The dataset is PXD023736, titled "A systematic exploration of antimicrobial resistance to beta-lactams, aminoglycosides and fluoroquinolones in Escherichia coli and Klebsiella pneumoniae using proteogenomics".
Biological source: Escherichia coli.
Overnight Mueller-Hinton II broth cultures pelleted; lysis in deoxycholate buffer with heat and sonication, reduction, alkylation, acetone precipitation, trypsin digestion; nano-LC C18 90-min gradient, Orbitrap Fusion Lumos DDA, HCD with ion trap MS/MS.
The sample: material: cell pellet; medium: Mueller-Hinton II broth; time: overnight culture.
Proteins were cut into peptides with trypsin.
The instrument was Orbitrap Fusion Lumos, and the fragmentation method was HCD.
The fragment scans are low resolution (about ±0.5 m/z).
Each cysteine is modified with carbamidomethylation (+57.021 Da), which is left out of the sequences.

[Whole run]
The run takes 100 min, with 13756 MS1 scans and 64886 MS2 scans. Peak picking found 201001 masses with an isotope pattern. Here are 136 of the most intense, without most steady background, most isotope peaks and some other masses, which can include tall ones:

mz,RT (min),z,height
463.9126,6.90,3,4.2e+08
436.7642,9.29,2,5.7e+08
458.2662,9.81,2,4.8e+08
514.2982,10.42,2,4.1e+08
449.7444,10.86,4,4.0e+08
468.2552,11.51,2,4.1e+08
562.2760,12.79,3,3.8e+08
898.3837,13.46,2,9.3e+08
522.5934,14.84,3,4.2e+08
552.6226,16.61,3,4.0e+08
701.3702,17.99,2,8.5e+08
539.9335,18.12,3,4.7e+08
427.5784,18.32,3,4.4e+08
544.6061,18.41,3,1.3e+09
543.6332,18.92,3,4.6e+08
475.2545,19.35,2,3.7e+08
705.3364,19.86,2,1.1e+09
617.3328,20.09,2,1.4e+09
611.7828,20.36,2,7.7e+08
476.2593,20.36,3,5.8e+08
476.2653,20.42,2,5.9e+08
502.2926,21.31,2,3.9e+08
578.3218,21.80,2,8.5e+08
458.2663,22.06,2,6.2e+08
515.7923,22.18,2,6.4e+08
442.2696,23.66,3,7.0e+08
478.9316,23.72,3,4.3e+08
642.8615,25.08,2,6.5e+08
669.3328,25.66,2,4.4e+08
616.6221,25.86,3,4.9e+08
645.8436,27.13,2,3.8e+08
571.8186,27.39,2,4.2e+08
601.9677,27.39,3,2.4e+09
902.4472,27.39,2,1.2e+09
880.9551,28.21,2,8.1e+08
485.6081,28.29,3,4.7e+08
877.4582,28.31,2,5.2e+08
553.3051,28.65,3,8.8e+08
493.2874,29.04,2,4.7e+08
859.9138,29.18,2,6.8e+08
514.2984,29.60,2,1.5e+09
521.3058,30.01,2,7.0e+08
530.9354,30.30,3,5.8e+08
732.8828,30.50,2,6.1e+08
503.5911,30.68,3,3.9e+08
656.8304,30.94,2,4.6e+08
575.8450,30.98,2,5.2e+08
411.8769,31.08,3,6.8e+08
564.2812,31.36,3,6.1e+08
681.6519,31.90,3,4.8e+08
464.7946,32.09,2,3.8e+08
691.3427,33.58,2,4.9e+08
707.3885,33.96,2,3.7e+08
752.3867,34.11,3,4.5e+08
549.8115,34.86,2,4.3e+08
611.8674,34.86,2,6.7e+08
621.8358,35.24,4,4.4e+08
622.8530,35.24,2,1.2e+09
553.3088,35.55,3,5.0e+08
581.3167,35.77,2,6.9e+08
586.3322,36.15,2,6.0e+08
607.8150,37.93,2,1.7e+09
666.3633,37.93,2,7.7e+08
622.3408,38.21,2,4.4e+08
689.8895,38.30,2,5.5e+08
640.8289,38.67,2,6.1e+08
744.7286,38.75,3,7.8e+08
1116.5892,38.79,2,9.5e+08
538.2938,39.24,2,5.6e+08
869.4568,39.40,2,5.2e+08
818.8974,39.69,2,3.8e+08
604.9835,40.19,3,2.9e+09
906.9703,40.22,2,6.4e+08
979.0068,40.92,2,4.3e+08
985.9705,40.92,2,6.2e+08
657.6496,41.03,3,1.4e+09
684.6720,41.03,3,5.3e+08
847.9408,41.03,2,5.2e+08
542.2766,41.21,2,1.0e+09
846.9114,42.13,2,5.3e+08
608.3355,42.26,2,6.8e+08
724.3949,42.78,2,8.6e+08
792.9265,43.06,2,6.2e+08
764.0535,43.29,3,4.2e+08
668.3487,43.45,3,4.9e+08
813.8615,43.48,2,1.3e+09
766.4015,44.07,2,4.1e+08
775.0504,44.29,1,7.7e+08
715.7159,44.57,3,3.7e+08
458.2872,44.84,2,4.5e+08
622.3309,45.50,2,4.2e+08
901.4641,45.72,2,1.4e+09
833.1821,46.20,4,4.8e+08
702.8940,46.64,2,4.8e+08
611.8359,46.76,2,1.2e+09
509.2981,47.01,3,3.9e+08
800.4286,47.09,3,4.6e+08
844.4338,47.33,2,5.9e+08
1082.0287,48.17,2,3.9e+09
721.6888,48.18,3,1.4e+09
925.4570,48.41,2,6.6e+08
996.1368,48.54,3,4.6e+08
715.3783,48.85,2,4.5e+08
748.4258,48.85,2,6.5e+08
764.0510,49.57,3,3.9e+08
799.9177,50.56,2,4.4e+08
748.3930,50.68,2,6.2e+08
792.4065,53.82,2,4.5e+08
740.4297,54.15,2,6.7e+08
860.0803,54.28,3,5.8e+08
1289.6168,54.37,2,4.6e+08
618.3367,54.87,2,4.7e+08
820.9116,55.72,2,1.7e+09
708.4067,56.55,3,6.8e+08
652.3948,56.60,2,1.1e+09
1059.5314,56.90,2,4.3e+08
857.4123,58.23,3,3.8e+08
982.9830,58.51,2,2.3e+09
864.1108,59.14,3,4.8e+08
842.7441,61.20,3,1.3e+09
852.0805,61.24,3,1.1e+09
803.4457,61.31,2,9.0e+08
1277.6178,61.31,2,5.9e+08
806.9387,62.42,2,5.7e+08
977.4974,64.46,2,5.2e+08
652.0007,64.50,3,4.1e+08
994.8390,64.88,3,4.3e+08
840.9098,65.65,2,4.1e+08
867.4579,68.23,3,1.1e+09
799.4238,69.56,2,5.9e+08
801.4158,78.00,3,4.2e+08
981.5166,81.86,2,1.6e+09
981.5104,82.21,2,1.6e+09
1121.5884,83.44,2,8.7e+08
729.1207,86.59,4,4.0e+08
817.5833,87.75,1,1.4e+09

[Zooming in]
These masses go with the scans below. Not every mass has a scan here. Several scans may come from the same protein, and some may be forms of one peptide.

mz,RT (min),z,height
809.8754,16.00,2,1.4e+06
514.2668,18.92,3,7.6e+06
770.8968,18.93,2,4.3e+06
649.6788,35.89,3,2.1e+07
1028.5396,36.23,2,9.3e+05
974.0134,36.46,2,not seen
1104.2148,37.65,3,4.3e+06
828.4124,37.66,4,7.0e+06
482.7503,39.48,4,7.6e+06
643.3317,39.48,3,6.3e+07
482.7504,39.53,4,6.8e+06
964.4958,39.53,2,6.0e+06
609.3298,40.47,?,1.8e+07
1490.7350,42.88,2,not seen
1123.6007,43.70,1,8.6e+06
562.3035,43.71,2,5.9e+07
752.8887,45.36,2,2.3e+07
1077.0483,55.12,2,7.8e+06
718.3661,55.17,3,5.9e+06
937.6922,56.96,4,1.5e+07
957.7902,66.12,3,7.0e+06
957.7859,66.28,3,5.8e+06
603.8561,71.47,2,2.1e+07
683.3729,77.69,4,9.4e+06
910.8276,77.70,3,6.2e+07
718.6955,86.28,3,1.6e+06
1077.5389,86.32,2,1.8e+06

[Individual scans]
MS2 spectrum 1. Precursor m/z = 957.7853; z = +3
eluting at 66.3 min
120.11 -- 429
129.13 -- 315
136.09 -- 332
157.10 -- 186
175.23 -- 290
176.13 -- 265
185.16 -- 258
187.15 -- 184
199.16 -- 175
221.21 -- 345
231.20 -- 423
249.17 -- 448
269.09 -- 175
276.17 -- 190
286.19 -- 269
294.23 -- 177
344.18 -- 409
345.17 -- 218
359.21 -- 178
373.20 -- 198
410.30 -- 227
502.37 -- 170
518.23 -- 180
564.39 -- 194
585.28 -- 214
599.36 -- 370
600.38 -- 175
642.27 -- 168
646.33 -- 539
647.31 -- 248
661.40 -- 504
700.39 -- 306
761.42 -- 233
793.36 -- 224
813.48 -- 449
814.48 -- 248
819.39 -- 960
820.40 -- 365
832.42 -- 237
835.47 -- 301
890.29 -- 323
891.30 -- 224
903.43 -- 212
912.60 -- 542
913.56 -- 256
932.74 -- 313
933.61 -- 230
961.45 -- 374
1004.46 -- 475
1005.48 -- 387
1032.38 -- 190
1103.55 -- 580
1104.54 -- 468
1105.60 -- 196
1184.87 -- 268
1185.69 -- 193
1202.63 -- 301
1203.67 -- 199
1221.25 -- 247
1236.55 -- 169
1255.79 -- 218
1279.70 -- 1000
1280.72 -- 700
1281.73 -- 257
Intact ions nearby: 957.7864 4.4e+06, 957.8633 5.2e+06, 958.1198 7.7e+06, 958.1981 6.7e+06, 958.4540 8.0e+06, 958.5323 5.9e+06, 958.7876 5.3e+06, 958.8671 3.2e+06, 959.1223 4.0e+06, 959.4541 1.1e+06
Peak identities: 175.23 [y1], 518.23 [y5], 646.33 [y6], 761.42 [y7], 903.43 [y9], 1004.46 [y10], 1103.55 [y11], 1202.63 [y12], 185.16 [b2], 286.19 [b3], 373.20 [b4], 793.36 [b8], 835.47 [b16++], 157.10 [a2 or y1-H2O], 832.42 [y8 or y16++], 120.11 [F immonium], 136.09 [Y immonium], 647.31 [y6 isotope], 1005.48 [y10 isotope], 1104.54 [y11 isotope], 1203.67 [y12 isotope]
Top candidate: PSTSM(+15.99)SADGPFNLYNAVVTAADKASANR 0.90
From: L-asparaginase 2 (ansB, P00805)

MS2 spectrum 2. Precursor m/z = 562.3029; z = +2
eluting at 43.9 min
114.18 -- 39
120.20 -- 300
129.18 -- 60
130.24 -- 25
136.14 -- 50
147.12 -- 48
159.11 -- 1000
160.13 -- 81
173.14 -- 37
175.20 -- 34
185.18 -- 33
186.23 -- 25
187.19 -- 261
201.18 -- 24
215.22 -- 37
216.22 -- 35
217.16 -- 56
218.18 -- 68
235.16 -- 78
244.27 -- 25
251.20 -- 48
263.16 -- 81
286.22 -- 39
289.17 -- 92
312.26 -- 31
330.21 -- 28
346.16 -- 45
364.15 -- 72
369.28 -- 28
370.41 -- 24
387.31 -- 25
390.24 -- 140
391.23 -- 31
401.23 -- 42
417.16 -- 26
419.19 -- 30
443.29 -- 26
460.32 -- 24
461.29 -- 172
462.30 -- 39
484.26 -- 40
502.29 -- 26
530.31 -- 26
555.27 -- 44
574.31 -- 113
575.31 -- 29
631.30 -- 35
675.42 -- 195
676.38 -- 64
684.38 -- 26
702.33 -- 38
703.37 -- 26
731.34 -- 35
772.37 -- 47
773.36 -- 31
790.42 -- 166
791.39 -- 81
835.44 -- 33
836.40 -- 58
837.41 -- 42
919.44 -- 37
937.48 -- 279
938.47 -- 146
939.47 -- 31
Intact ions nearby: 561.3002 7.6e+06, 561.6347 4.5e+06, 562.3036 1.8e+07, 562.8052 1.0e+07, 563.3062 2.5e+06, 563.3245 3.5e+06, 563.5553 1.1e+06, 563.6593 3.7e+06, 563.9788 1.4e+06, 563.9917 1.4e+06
Peak identities: 147.12 [y1], 218.18 [y2], 289.17 [y3], 390.24 [y4], 461.29 [y5], 574.31 [y6], 675.42 [y7], 790.42 [y8], 937.48 [y9], 187.19 [b2], 835.44 [b8], 129.18 [y1-H2O], 201.18 [y2-NH3], 443.29 [y5-H2O], 772.37 [y8-H2O], 919.44 [y9-H2O], 159.11 [a2], 120.20 [F immonium], 391.23 [y4 isotope], 462.30 [y5 isotope], 575.31 [y6 isotope], 676.38 [y7 isotope], 791.39 [y8 isotope], 938.47 [y9 isotope]
Top candidate: SVFDTLATAAK 0.99
From: L-asparaginase 2 (ansB, P00805)

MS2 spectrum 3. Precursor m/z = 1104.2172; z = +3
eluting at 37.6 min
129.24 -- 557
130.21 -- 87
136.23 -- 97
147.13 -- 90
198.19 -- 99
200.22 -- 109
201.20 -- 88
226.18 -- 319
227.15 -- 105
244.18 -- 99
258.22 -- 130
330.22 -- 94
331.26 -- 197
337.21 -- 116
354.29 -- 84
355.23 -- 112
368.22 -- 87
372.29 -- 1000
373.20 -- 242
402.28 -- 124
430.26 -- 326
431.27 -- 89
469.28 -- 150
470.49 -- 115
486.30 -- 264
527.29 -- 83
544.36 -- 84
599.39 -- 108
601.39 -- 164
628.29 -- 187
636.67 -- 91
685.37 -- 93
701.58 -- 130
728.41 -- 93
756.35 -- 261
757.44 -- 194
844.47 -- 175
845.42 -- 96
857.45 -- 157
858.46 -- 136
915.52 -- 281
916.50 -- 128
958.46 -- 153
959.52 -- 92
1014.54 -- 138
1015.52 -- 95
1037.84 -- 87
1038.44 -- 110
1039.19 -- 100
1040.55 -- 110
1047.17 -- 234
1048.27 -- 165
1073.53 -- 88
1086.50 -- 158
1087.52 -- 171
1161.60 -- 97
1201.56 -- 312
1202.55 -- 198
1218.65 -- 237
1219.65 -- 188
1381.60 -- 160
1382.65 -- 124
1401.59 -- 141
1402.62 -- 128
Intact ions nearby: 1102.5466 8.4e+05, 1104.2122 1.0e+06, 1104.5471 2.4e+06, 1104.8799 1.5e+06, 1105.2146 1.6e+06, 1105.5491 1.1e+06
Peak identities: 147.13 [y1], 372.29 [y3], 486.30 [y4], 599.39 [y5], 757.44 [y7], 844.47 [y8], 915.52 [y9], 1014.54 [y10], 1161.60 [y11], 1218.65 [y12], 1381.60 [y13], 331.26 [b3], 430.26 [b4], 527.29 [b5], 628.29 [b6], 685.37 [b7], 756.35 [b8], 857.45 [b9], 958.46 [b10], 1086.50 [b11], 1201.56 [b12], 601.39 [b12++], 1401.59 [b14], 701.58 [b14++], 1047.17 [b20++], 355.23 [y3-NH3], 469.28 [y4-NH3], 402.28 [a4], 728.41 [a8], 373.20 [y3 isotope], 431.27 [b4 isotope], 845.42 [y8 isotope], 916.50 [y9 isotope], 959.52 [b10 isotope], 1015.52 [y10 isotope], 1202.55 [b12 isotope], 1219.65 [y12 isotope], 1382.65 [y13 isotope], 1402.62 [b14 isotope]
Top candidate: SSRVPTGATTQDAEVDDAKYGFVASGTLNPQK 0.90
From: L-asparaginase 2 (ansB, P00805)

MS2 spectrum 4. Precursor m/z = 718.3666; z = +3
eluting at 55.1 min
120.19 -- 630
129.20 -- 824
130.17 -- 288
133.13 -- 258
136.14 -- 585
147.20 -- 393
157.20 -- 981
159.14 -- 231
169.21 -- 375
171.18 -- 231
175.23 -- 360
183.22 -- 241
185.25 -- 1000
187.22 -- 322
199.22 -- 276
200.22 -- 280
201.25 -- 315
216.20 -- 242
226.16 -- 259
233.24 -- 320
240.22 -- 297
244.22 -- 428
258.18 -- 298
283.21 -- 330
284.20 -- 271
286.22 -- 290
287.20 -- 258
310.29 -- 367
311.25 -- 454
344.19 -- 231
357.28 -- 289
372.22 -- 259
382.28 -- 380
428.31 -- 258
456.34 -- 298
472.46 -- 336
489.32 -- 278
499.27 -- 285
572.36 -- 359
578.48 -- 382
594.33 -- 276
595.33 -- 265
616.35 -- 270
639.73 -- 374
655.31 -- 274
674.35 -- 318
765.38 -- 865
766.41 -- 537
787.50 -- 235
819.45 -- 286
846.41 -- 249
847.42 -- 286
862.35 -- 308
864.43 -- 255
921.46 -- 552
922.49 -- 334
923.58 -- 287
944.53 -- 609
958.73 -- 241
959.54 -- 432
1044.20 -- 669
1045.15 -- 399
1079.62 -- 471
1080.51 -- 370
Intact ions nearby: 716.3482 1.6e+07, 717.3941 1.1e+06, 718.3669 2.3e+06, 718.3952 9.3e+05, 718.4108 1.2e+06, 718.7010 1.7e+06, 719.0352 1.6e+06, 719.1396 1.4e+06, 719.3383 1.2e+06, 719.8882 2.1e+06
Peak identities: 147.20 [y1], 310.29 [y2], 594.33 [y5], 765.38 [y7], 864.43 [y8], 921.46 [y9], 1079.62 [y11], 185.25 [b2], 200.22 [b4++], 862.35 [b9], 129.20 [y1-H2O], 847.42 [y8-NH3], 787.50 [b8-H2O], 572.36 [b12-H2O++], 157.20 [a2], 136.14 [Y immonium], 766.41 [y7 isotope], 1080.51 [y11 isotope]
Top candidate: ALVDAGYDGIVSAGVGNGNLYK 0.90
From: L-asparaginase 2 (ansB, P00805)

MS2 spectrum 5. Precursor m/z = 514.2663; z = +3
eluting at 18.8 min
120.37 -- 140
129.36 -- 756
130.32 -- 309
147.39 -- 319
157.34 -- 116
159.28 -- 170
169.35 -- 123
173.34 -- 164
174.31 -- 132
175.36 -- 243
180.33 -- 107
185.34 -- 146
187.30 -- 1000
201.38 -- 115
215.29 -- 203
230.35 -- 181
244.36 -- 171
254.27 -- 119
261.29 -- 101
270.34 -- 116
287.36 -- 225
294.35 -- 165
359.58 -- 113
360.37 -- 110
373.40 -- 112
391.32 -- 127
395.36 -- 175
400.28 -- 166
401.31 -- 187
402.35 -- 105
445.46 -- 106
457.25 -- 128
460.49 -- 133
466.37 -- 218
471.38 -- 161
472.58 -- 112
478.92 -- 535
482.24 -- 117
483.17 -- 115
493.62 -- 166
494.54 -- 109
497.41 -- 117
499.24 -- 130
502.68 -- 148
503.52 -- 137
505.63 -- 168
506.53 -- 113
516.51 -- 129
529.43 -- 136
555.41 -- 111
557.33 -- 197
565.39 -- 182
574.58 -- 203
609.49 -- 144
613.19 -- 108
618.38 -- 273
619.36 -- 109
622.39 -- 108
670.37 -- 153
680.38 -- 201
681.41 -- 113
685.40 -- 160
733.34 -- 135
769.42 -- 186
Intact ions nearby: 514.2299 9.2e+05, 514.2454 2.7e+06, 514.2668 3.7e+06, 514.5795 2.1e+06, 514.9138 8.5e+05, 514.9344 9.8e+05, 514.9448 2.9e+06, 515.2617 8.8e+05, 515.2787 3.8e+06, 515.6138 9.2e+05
Peak identities: 147.39 [y1], 294.35 [y2], 395.36 [y3], 466.37 [y4], 565.39 [y5], 680.38 [y6], 391.32 [y7++], 215.29 [b2], 129.36 [y1-H2O], 187.30 [a2], 120.37 [F immonium], 681.41 [y6 isotope]
Top candidate: DVTKTNTTDVATFK 0.99
From: L-asparaginase 2 (ansB, P00805)

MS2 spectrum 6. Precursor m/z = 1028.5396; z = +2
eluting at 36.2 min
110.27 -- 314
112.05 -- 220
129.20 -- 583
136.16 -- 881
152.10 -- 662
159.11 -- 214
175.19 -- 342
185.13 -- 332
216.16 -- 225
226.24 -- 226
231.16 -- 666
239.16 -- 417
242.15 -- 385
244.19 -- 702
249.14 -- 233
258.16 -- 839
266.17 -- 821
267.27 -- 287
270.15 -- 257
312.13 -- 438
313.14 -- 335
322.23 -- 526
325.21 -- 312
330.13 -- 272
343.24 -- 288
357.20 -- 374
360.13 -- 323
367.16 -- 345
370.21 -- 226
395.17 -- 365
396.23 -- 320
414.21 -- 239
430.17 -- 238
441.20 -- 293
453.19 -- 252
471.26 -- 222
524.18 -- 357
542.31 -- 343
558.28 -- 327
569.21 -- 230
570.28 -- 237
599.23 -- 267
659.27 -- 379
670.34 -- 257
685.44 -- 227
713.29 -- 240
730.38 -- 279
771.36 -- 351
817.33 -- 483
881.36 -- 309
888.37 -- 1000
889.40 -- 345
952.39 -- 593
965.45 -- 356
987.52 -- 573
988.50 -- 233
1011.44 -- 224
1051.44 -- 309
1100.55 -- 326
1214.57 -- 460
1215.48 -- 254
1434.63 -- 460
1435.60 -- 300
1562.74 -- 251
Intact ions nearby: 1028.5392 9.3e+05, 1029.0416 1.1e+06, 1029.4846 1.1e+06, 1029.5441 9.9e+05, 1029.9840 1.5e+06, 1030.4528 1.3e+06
Peak identities: 244.19 [y2], 357.20 [y3], 713.29 [y6], 266.17 [b2], 367.16 [b3], 569.21 [b5], 670.34 [b6], 129.20 [y1-H2O], 226.24 [y2-H2O], 249.14 [b2-NH3], 1011.44 [b9-H2O], 110.27 [H immonium]
Top candidate: KHTSDTPFDVSKLNELPK 0.90
From: L-asparaginase 2 (ansB, P00805)

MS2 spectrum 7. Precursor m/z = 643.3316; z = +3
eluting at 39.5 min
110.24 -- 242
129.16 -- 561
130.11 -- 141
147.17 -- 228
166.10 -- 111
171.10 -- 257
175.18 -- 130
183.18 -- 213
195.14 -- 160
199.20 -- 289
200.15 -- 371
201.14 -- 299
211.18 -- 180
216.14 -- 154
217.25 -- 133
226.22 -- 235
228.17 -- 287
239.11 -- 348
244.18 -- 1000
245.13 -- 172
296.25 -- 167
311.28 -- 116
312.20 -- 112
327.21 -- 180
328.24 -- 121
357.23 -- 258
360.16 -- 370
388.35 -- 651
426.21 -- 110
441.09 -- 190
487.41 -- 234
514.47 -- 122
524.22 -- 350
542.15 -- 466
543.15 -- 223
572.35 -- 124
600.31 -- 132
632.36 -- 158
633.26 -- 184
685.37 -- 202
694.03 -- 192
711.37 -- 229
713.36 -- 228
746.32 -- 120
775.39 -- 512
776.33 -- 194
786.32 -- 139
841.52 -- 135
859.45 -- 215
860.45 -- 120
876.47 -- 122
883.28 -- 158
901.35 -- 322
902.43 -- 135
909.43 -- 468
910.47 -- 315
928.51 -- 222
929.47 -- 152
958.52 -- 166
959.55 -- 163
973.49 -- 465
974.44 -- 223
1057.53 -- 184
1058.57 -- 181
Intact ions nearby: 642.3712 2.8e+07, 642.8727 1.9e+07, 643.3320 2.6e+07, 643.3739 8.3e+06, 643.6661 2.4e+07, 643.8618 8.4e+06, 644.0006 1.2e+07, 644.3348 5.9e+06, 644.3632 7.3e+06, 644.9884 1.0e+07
Relative to scan 6, this peptide measures about 128.09 Da lighter. Recurring here: scan 6's y2, y3 and y6. Shifted by that mass: scan 6's b3 to 239.11 (b2 here), b5 to 441.09 (b4 here), b6 to 542.15 (b5 here).
Peak identities: 147.17 [y1], 244.18 [y2], 357.23 [y3], 600.31 [y5], 713.36 [y6], 841.52 [y7], 928.51 [y8], 514.47 [y9++], 694.03 [y12++], 239.11 [b2], 441.09 [b4], 542.15 [b5], 901.35 [b8], 129.16 [y1-H2O], 524.22 [b5-H2O], 211.18 [a2], 786.32 [b7 or b14++], 543.15 [b5 isotope], 902.43 [b8 isotope], 929.47 [y8 isotope]
Top candidate: HTSDTPFDVSKLNELPK 0.99
From: L-asparaginase 2 (ansB, P00805)

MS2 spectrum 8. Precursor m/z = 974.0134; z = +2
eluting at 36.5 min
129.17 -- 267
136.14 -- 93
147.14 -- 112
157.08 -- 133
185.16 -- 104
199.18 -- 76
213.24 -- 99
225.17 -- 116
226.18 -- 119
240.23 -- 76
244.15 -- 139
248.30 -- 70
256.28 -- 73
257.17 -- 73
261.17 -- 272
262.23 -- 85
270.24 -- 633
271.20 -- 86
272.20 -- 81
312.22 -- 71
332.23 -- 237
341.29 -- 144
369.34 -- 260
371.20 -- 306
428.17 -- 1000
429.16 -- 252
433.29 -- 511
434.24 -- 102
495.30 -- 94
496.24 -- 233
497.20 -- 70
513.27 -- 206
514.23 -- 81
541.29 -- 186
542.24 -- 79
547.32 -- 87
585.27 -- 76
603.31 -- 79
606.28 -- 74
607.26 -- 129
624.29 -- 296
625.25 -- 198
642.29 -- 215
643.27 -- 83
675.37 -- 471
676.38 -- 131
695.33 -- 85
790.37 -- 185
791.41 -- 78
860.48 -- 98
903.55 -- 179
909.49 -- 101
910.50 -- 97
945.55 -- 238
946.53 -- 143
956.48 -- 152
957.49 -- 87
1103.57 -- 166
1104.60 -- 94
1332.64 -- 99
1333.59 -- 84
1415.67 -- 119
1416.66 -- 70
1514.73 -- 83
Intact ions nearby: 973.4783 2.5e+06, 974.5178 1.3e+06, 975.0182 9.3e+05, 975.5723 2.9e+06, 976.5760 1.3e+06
Peak identities: 147.14 [y1], 248.30 [y2], 675.37 [y6], 790.37 [y7], 903.55 [y8], 1103.57 [y10], 1332.64 [y12], 157.08 [b2], 270.24 [b3], 369.34 [b4], 341.29 [a4], 129.17 [a2 or y1-H2O], 945.55 [b9 or y17++], 676.38 [y6 isotope], 791.41 [y7 isotope], 1104.60 [y10 isotope], 1333.59 [y12 isotope]
Top candidate: GVLVVM(+15.99)NDTVLDGRDVTK 0.99
From: L-asparaginase 2 (ansB, P00805)

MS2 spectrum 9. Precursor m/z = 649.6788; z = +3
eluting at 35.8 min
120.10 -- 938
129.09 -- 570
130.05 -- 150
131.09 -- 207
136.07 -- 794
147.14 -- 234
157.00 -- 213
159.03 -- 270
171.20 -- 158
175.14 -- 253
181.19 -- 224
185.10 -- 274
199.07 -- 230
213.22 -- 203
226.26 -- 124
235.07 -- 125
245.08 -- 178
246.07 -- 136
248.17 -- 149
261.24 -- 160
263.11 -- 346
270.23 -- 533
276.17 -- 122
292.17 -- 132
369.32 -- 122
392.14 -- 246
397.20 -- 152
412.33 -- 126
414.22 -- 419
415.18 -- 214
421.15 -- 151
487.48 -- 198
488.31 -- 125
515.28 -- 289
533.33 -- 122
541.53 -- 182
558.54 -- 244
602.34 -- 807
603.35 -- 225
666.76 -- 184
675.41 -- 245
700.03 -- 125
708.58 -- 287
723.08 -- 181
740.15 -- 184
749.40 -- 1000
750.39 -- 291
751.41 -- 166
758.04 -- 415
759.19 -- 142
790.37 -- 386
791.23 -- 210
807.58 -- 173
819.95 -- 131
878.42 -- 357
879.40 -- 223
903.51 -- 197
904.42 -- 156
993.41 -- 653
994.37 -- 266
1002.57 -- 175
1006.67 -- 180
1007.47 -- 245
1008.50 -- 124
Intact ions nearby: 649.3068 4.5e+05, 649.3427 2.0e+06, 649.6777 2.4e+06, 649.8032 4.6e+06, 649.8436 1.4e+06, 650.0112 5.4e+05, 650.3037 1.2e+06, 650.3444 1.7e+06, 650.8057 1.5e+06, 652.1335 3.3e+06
Same neutral mass as scan 8, at another charge. Recurring here: that scan's b2, b3, b4, y1, y2, y6, y7 and y8.
Peak identities: 147.14 [y1], 248.17 [y2], 675.41 [y6], 790.37 [y7], 903.51 [y8], 1002.57 [y9], 666.76 [y12++], 157.00 [b2], 270.23 [b3], 369.32 [b4], 129.09 [a2 or y1-H2O], 791.23 [y7 isotope]
Top candidate: GVLVVM(+15.99)NDTVLDGRDVTK 0.90
From: L-asparaginase 2 (ansB, P00805)

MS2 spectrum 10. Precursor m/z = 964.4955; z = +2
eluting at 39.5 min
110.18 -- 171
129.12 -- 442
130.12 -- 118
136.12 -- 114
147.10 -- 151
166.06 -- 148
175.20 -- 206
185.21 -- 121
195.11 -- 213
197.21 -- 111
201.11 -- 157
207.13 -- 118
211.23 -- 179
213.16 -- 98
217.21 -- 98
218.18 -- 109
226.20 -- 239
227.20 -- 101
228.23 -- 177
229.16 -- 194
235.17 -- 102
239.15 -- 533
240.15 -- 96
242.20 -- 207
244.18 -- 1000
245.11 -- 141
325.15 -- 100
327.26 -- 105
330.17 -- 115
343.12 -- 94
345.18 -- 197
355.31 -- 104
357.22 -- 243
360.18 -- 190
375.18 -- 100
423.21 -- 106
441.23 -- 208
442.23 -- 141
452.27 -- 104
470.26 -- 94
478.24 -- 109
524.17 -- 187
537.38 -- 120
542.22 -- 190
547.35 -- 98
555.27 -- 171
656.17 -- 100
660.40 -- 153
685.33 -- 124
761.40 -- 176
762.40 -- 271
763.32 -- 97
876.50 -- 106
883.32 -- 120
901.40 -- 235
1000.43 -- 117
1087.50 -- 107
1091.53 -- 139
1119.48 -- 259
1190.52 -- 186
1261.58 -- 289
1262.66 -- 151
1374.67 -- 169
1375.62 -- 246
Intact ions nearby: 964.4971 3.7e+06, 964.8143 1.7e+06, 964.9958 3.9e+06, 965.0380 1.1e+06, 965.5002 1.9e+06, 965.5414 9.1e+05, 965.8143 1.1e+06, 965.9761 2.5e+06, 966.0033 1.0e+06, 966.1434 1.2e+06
The same neutral mass as scan 7, at another charge and at about the same time. The peaks in common include that scan's b2, b4, b5, b8, y1, y2 and y3.
Peak identities: 147.10 [y1], 244.18 [y2], 357.22 [y3], 239.15 [b2], 441.23 [b4], 542.22 [b5], 901.40 [b8], 1000.43 [b9], 1087.50 [b10], 129.12 [y1-H2O], 226.20 [y2-H2O], 423.21 [b4-H2O], 524.17 [b5-H2O], 883.32 [b8-H2O], 211.23 [a2]
Top candidate: HTSDTPFDVSKLNELPK 0.99
From: L-asparaginase 2 (ansB, P00805)

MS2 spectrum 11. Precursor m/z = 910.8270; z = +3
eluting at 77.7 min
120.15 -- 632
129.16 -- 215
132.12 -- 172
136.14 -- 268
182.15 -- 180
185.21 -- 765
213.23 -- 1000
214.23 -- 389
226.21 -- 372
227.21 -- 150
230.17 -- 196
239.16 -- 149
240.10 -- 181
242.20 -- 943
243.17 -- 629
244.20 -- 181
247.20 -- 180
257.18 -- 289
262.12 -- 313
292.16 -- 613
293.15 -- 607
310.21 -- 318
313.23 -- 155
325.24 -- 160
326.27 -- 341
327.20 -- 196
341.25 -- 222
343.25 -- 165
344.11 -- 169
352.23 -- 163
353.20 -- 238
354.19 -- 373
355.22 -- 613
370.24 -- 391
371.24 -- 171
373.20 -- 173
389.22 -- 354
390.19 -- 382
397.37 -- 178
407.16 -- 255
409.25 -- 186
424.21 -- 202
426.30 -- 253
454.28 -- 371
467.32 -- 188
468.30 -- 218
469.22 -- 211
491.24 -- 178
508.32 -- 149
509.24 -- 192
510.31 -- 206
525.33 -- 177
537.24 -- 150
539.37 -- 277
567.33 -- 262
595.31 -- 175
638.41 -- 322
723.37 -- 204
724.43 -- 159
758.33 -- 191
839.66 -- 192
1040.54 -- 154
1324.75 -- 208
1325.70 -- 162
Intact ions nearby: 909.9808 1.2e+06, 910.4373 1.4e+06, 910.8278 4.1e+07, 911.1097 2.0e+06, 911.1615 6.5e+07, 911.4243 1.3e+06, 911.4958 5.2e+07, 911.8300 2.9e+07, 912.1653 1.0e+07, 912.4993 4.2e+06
Peak identities: 182.15 [y1], 310.21 [y2], 424.21 [y3], 213.23 [b2], 326.27 [b3], 454.28 [b4], 567.33 [b5], 638.41 [b6], 1324.75 [b12], 839.66 [b15++], 292.16 [y2-H2O], 407.16 [y3-NH3], 185.21 [a2], 426.30 [a4], 539.37 [a5], 120.15 [F immonium], 136.14 [Y immonium], 1325.70 [b12 isotope]
Top candidate: VLLQLALTQTKDPQQIQQIFNQY 0.90
From: L-asparaginase 2 (ansB, P00805)

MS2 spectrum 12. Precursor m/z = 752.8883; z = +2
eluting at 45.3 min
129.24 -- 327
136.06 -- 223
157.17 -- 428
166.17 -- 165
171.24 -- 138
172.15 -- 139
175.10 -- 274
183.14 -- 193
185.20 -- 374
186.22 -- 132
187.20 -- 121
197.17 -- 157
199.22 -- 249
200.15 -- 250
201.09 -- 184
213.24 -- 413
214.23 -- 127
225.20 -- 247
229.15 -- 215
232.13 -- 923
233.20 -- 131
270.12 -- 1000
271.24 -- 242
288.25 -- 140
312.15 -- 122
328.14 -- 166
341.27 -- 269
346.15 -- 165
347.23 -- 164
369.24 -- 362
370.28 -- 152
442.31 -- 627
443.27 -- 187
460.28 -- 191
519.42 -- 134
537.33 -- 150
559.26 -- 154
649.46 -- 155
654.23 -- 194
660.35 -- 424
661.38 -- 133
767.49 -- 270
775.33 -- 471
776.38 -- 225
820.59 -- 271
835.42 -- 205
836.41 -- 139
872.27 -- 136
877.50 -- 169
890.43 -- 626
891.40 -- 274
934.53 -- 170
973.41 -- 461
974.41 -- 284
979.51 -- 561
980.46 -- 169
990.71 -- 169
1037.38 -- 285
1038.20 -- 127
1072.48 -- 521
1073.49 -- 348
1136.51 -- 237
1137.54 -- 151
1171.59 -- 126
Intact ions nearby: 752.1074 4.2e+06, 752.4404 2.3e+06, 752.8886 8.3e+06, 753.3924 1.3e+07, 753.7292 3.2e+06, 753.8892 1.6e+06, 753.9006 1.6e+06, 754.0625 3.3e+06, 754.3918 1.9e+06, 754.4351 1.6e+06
Against scan 8, this peptide measures about 442.25 Da lighter. The peaks in common include scan 8's b2, b3 and b4. Shifted by that mass: scan 8's y12 to 890.43 (y8 here).
Peak identities: 175.10 [y1], 232.13 [y2], 460.28 [y4], 559.26 [y5], 660.35 [y6], 775.33 [y7], 890.43 [y8], 1037.38 [y9], 519.42 [y9++], 1136.51 [y10], 157.17 [b2], 270.12 [b3], 369.24 [b4], 341.27 [a4], 661.38 [y6 isotope], 776.38 [y7 isotope], 891.40 [y8 isotope], 1038.20 [y9 isotope], 1137.54 [y10 isotope]
Top candidate: GVLVVM(+15.99)N(+0.98)DTVLDGR 0.98
From: L-asparaginase 2 (ansB, P00805)

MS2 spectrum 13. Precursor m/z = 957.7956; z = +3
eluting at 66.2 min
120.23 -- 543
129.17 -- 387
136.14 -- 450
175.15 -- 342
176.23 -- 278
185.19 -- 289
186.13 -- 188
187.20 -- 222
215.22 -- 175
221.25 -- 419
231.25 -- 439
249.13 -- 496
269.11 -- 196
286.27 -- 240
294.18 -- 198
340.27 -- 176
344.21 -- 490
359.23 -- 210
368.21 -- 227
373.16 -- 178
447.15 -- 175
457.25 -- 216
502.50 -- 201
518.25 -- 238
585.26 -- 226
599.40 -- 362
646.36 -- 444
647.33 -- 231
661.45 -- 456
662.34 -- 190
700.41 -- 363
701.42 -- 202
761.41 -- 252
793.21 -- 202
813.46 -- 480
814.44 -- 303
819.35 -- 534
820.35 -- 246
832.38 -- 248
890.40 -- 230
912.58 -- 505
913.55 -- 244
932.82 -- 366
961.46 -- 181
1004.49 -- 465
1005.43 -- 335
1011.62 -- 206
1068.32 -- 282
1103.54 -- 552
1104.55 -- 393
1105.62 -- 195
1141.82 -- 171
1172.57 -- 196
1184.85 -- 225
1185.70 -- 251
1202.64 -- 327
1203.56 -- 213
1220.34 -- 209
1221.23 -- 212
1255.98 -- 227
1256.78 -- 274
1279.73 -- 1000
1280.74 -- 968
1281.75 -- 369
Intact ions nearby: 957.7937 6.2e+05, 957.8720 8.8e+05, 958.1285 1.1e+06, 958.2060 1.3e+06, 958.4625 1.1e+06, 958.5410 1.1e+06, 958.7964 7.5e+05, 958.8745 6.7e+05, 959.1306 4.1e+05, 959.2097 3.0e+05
The same precursor as scan 1 and at about the same time. Recurring here: scan 1's b8, y1, y5, y6, y7, y10, y11 and y12.
Peak identities: 175.15 [y1], 447.15 [y4], 518.25 [y5], 646.36 [y6], 761.41 [y7], 832.38 [y8], 1004.49 [y10], 1103.54 [y11], 1202.64 [y12], 185.19 [b2], 286.27 [b3], 373.16 [b4], 187.20 [b4++], 793.21 [b8], 1256.78 [b25++], 1185.70 [y12-NH3], 1011.62 [y19++ or b20-H2O++], 120.23 [F immonium], 136.14 [Y immonium], 647.33 [y6 isotope], 1005.43 [y10 isotope], 1104.55 [y11 isotope], 1203.56 [y12 isotope]
Top candidate: PSTSM(+15.99)SADGPFNLYNAVVTAADKASANR 0.98
From: L-asparaginase 2 (ansB, P00805)

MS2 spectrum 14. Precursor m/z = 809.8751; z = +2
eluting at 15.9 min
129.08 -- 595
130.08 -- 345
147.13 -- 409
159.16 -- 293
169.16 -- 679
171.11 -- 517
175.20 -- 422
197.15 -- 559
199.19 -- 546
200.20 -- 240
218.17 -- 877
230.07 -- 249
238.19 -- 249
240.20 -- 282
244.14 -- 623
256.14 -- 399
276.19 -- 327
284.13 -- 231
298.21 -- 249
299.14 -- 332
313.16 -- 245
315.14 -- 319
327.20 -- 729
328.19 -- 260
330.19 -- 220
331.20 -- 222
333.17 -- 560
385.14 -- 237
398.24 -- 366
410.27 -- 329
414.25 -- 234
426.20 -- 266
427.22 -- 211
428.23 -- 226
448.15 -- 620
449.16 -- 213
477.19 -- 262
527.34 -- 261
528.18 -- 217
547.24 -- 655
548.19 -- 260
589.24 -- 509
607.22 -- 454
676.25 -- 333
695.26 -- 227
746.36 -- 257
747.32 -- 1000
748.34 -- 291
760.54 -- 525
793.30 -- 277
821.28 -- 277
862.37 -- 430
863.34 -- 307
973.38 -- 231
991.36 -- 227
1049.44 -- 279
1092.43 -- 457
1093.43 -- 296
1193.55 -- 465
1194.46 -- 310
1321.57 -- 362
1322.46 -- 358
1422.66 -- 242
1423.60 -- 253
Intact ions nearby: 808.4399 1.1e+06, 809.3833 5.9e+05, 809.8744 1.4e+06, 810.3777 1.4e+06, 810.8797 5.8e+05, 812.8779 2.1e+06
Peak identities: 147.13 [y1], 218.17 [y2], 333.17 [y3], 448.15 [y4], 547.24 [y5], 676.25 [y6], 747.32 [y7], 862.37 [y8], 991.36 [y9], 1092.43 [y10], 1193.55 [y11], 1321.57 [y13], 1422.66 [y14], 760.54 [y15++], 197.15 [b2], 298.21 [b3], 426.20 [b5], 527.34 [b6], 129.08 [y1-H2O], 973.38 [y9-H2O], 169.16 [a2], 327.20 [a4], 398.24 [a5], 449.16 [y4 isotope], 548.19 [y5 isotope], 748.34 [y7 isotope], 863.34 [y8 isotope], 1093.43 [y10 isotope], 1194.46 [y11 isotope], 1322.46 [y13 isotope], 1423.60 [y14 isotope]
Top candidate: VPTGATTQ(+0.98)DAEVDDAK 0.95
From: L-asparaginase 2 (ansB, P00805)

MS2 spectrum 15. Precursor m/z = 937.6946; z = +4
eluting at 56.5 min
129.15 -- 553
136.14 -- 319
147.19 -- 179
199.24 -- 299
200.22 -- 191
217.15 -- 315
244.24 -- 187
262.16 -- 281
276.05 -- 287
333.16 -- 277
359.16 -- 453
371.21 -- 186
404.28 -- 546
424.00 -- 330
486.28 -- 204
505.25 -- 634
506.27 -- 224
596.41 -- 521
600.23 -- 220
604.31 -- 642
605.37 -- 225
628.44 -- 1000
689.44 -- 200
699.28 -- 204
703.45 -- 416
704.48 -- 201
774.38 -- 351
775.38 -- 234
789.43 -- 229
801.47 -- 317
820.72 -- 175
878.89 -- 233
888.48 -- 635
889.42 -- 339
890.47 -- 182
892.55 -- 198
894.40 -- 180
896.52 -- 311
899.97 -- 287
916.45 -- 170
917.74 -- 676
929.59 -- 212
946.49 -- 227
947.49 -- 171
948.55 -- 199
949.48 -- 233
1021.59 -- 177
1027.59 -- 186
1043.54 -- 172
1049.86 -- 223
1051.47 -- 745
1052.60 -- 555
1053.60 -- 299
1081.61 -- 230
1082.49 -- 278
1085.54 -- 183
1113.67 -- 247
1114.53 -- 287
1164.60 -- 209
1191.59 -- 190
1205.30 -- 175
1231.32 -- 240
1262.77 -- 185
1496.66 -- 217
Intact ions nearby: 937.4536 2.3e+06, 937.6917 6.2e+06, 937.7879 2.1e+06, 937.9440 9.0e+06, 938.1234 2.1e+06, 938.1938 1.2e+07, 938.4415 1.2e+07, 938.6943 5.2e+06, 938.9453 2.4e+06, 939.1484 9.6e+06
Peak identities: 147.19 [y1], 262.16 [y2], 333.16 [y3], 404.28 [y4], 505.25 [y5], 604.31 [y6], 703.45 [y7], 774.38 [y8], 888.48 [y9], 1051.47 [y10], 1164.60 [y11], 276.05 [b2], 600.23 [b5], 699.28 [b6], 929.59 [b8], 948.55 [b17++], 1027.59 [b19++], 1113.67 [b21++], 899.97 [b25+++], 129.15 [y1-H2O], 136.14 [Y immonium], 506.27 [y5 isotope], 605.37 [y6 isotope], 704.48 [y7 isotope], 889.42 [y9 isotope], 1052.60 [y10 isotope]
Top candidate: CDKPVVMVGAM(+31.99)RPSTSM(+15.99)SADGPFNLYNAVVTAADK 0.35; or CDKPVVM(+15.99)VGAM(+31.99)RPSTSMSADGPFNLYNAVVTAADK 0.25; or CDKPVVM(+31.99)VGAMRPSTSM(+15.99)SADGPFNLYNAVVTAADK 0.20; or none of these 0.20
From: L-asparaginase 2 (ansB, P00805)

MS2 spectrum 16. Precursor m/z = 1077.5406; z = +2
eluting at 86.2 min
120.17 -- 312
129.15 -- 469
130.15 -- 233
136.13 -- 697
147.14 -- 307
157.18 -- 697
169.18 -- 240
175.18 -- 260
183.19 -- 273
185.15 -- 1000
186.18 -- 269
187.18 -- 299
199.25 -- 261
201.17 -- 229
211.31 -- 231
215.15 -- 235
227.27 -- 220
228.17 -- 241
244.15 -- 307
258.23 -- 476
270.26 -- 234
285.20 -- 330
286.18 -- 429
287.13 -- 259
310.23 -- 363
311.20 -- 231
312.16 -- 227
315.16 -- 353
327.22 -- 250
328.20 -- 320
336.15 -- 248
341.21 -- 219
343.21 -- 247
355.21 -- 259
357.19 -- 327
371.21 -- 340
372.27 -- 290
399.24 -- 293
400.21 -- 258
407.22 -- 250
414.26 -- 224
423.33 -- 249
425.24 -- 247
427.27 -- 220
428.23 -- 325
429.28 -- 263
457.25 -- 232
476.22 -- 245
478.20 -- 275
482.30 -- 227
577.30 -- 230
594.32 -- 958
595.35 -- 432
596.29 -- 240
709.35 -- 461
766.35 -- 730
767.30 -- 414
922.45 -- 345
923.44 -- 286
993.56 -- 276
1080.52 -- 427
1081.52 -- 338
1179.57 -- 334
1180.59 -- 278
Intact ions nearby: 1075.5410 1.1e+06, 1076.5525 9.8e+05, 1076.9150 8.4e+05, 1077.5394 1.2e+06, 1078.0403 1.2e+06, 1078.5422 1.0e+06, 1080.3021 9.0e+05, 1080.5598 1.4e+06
Relative to scan 4, the neutral mass is about 0.99 Da heavier. Shared peaks include that scan's b2, y1, y2 and y5.
Peak identities: 147.14 [y1], 310.23 [y2], 423.33 [y3], 594.32 [y5], 709.35 [y6], 766.35 [y7], 922.45 [y9], 993.56 [y10], 1080.52 [y11], 1179.57 [y12], 185.15 [b2], 399.24 [b4], 129.15 [y1-H2O], 577.30 [y5-NH3], 157.18 [a2], 371.21 [a4], 136.13 [Y immonium], 595.35 [y5 isotope], 767.30 [y7 isotope], 1081.52 [y11 isotope], 1180.59 [y12 isotope]
Top candidate: ALVDAGYDGIVSAGVGN(+0.98)GNLYK 0.85; or ALVDAGYDGIVSAGVGNGN(+0.98)LYK 0.10
From: L-asparaginase 2 (ansB, P00805)

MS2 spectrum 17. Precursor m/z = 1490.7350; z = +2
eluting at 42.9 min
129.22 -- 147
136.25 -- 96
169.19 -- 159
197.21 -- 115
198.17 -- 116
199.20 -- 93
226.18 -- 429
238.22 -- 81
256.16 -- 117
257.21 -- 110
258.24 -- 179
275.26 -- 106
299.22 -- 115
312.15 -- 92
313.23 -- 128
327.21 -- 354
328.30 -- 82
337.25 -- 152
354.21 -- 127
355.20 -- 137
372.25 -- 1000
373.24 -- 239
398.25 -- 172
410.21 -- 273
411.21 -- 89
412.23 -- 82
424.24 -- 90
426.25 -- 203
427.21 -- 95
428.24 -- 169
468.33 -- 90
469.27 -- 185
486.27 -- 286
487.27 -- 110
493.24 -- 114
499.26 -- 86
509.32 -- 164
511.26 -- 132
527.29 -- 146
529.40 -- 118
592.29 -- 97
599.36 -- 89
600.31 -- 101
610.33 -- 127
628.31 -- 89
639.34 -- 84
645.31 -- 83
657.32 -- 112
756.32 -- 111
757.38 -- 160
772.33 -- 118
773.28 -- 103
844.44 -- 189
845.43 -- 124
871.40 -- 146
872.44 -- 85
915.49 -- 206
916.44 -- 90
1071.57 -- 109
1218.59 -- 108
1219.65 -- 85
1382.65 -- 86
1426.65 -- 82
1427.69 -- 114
Relative to scan 3, the neutral mass is about 330.17 Da lighter. Recurring here: scan 3's y3, y4, y5, y7, y8, y9 and y12. Shifted by that mass: scan 3's b5 to 197.21 (b2 here), b7 to 355.20 (b4 here), b8 to 426.25 (b5 here), b9 to 527.29 (b6 here), b10 to 628.31 (b7 here).
Peak identities: 275.26 [y2], 372.25 [y3], 486.27 [y4], 599.36 [y5], 757.38 [y7], 844.44 [y8], 915.49 [y9], 1218.59 [y12], 197.21 [b2], 355.20 [b4], 426.25 [b5], 527.29 [b6], 628.31 [b7], 756.32 [b8], 871.40 [b9], 1071.57 [b11], 354.21 [y3-H2O], 468.33 [y4-H2O], 469.27 [y4-NH3], 337.25 [b4-H2O], 509.32 [b6-H2O], 610.33 [b7-H2O], 1382.65 [b14-H2O], 169.19 [a2], 327.21 [a4], 398.25 [a5], 499.26 [a6], 600.31 [a7], 373.24 [y3 isotope], 487.27 [y4 isotope], 845.43 [y8 isotope], 872.44 [b9 isotope], 916.44 [y9 isotope], 1219.65 [y12 isotope]
Top candidate: VPTGATTQDAEVDDAKYGFVASGTLNPQK 0.99
From: L-asparaginase 2 (ansB, P00805)

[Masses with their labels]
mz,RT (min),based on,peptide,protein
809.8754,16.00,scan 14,VPTGATTQ(+0.98)DAEVDDAK,ansB
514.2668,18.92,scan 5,DVTKTNTTDVATFK,ansB
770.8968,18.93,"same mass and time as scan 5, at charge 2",DVTKTNTTDVATFK,ansB
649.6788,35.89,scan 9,GVLVVM(+15.99)NDTVLDGRDVTK,ansB
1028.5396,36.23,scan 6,KHTSDTPFDVSKLNELPK,ansB
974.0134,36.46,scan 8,GVLVVM(+15.99)NDTVLDGRDVTK,ansB
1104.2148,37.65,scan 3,SSRVPTGATTQDAEVDDAKYGFVASGTLNPQK,ansB
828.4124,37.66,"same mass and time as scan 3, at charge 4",SSRVPTGATTQDAEVDDAKYGFVASGTLNPQK,ansB
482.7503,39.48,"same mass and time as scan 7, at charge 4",HTSDTPFDVSKLNELPK,ansB
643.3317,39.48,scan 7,HTSDTPFDVSKLNELPK,ansB
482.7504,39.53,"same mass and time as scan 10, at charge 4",HTSDTPFDVSKLNELPK,ansB
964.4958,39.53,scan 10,HTSDTPFDVSKLNELPK,ansB
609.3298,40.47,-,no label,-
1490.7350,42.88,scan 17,VPTGATTQDAEVDDAKYGFVASGTLNPQK,ansB
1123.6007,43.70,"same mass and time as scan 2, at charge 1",SVFDTLATAAK,ansB
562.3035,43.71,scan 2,SVFDTLATAAK,ansB
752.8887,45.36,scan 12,GVLVVM(+15.99)N(+0.98)DTVLDGR,ansB
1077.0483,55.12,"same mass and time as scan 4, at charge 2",ALVDAGYDGIVSAGVGNGNLYK,ansB
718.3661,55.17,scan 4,ALVDAGYDGIVSAGVGNGNLYK,ansB
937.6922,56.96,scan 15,CDKPVVMVGAM(+31.99)RPSTSM(+15.99)SADGPFNLYNAVVTAADK (site uncertain),ansB
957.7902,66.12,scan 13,PSTSM(+15.99)SADGPFNLYNAVVTAADKASANR,ansB
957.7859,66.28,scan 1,PSTSM(+15.99)SADGPFNLYNAVVTAADKASANR,ansB
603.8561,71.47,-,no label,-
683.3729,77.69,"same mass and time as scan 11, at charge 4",VLLQLALTQTKDPQQIQQIFNQY,ansB
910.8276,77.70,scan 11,VLLQLALTQTKDPQQIQQIFNQY,ansB
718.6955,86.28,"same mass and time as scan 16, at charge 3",ALVDAGYDGIVSAGVGN(+0.98)GNLYK (site uncertain),ansB
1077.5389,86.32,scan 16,ALVDAGYDGIVSAGVGN(+0.98)GNLYK (site uncertain),ansB

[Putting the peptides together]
- Scans 1, 2, 3, 4, 5, 6, 7, 8, 9, 10, 11, 12, 13, 14, 15, 16 and 17: 13 peptides of L-asparaginase 2 (ansB, P00805). These scans cover residues 127-194, 218-235, 252-284, 292-323 and 326-348 of its 348 residues.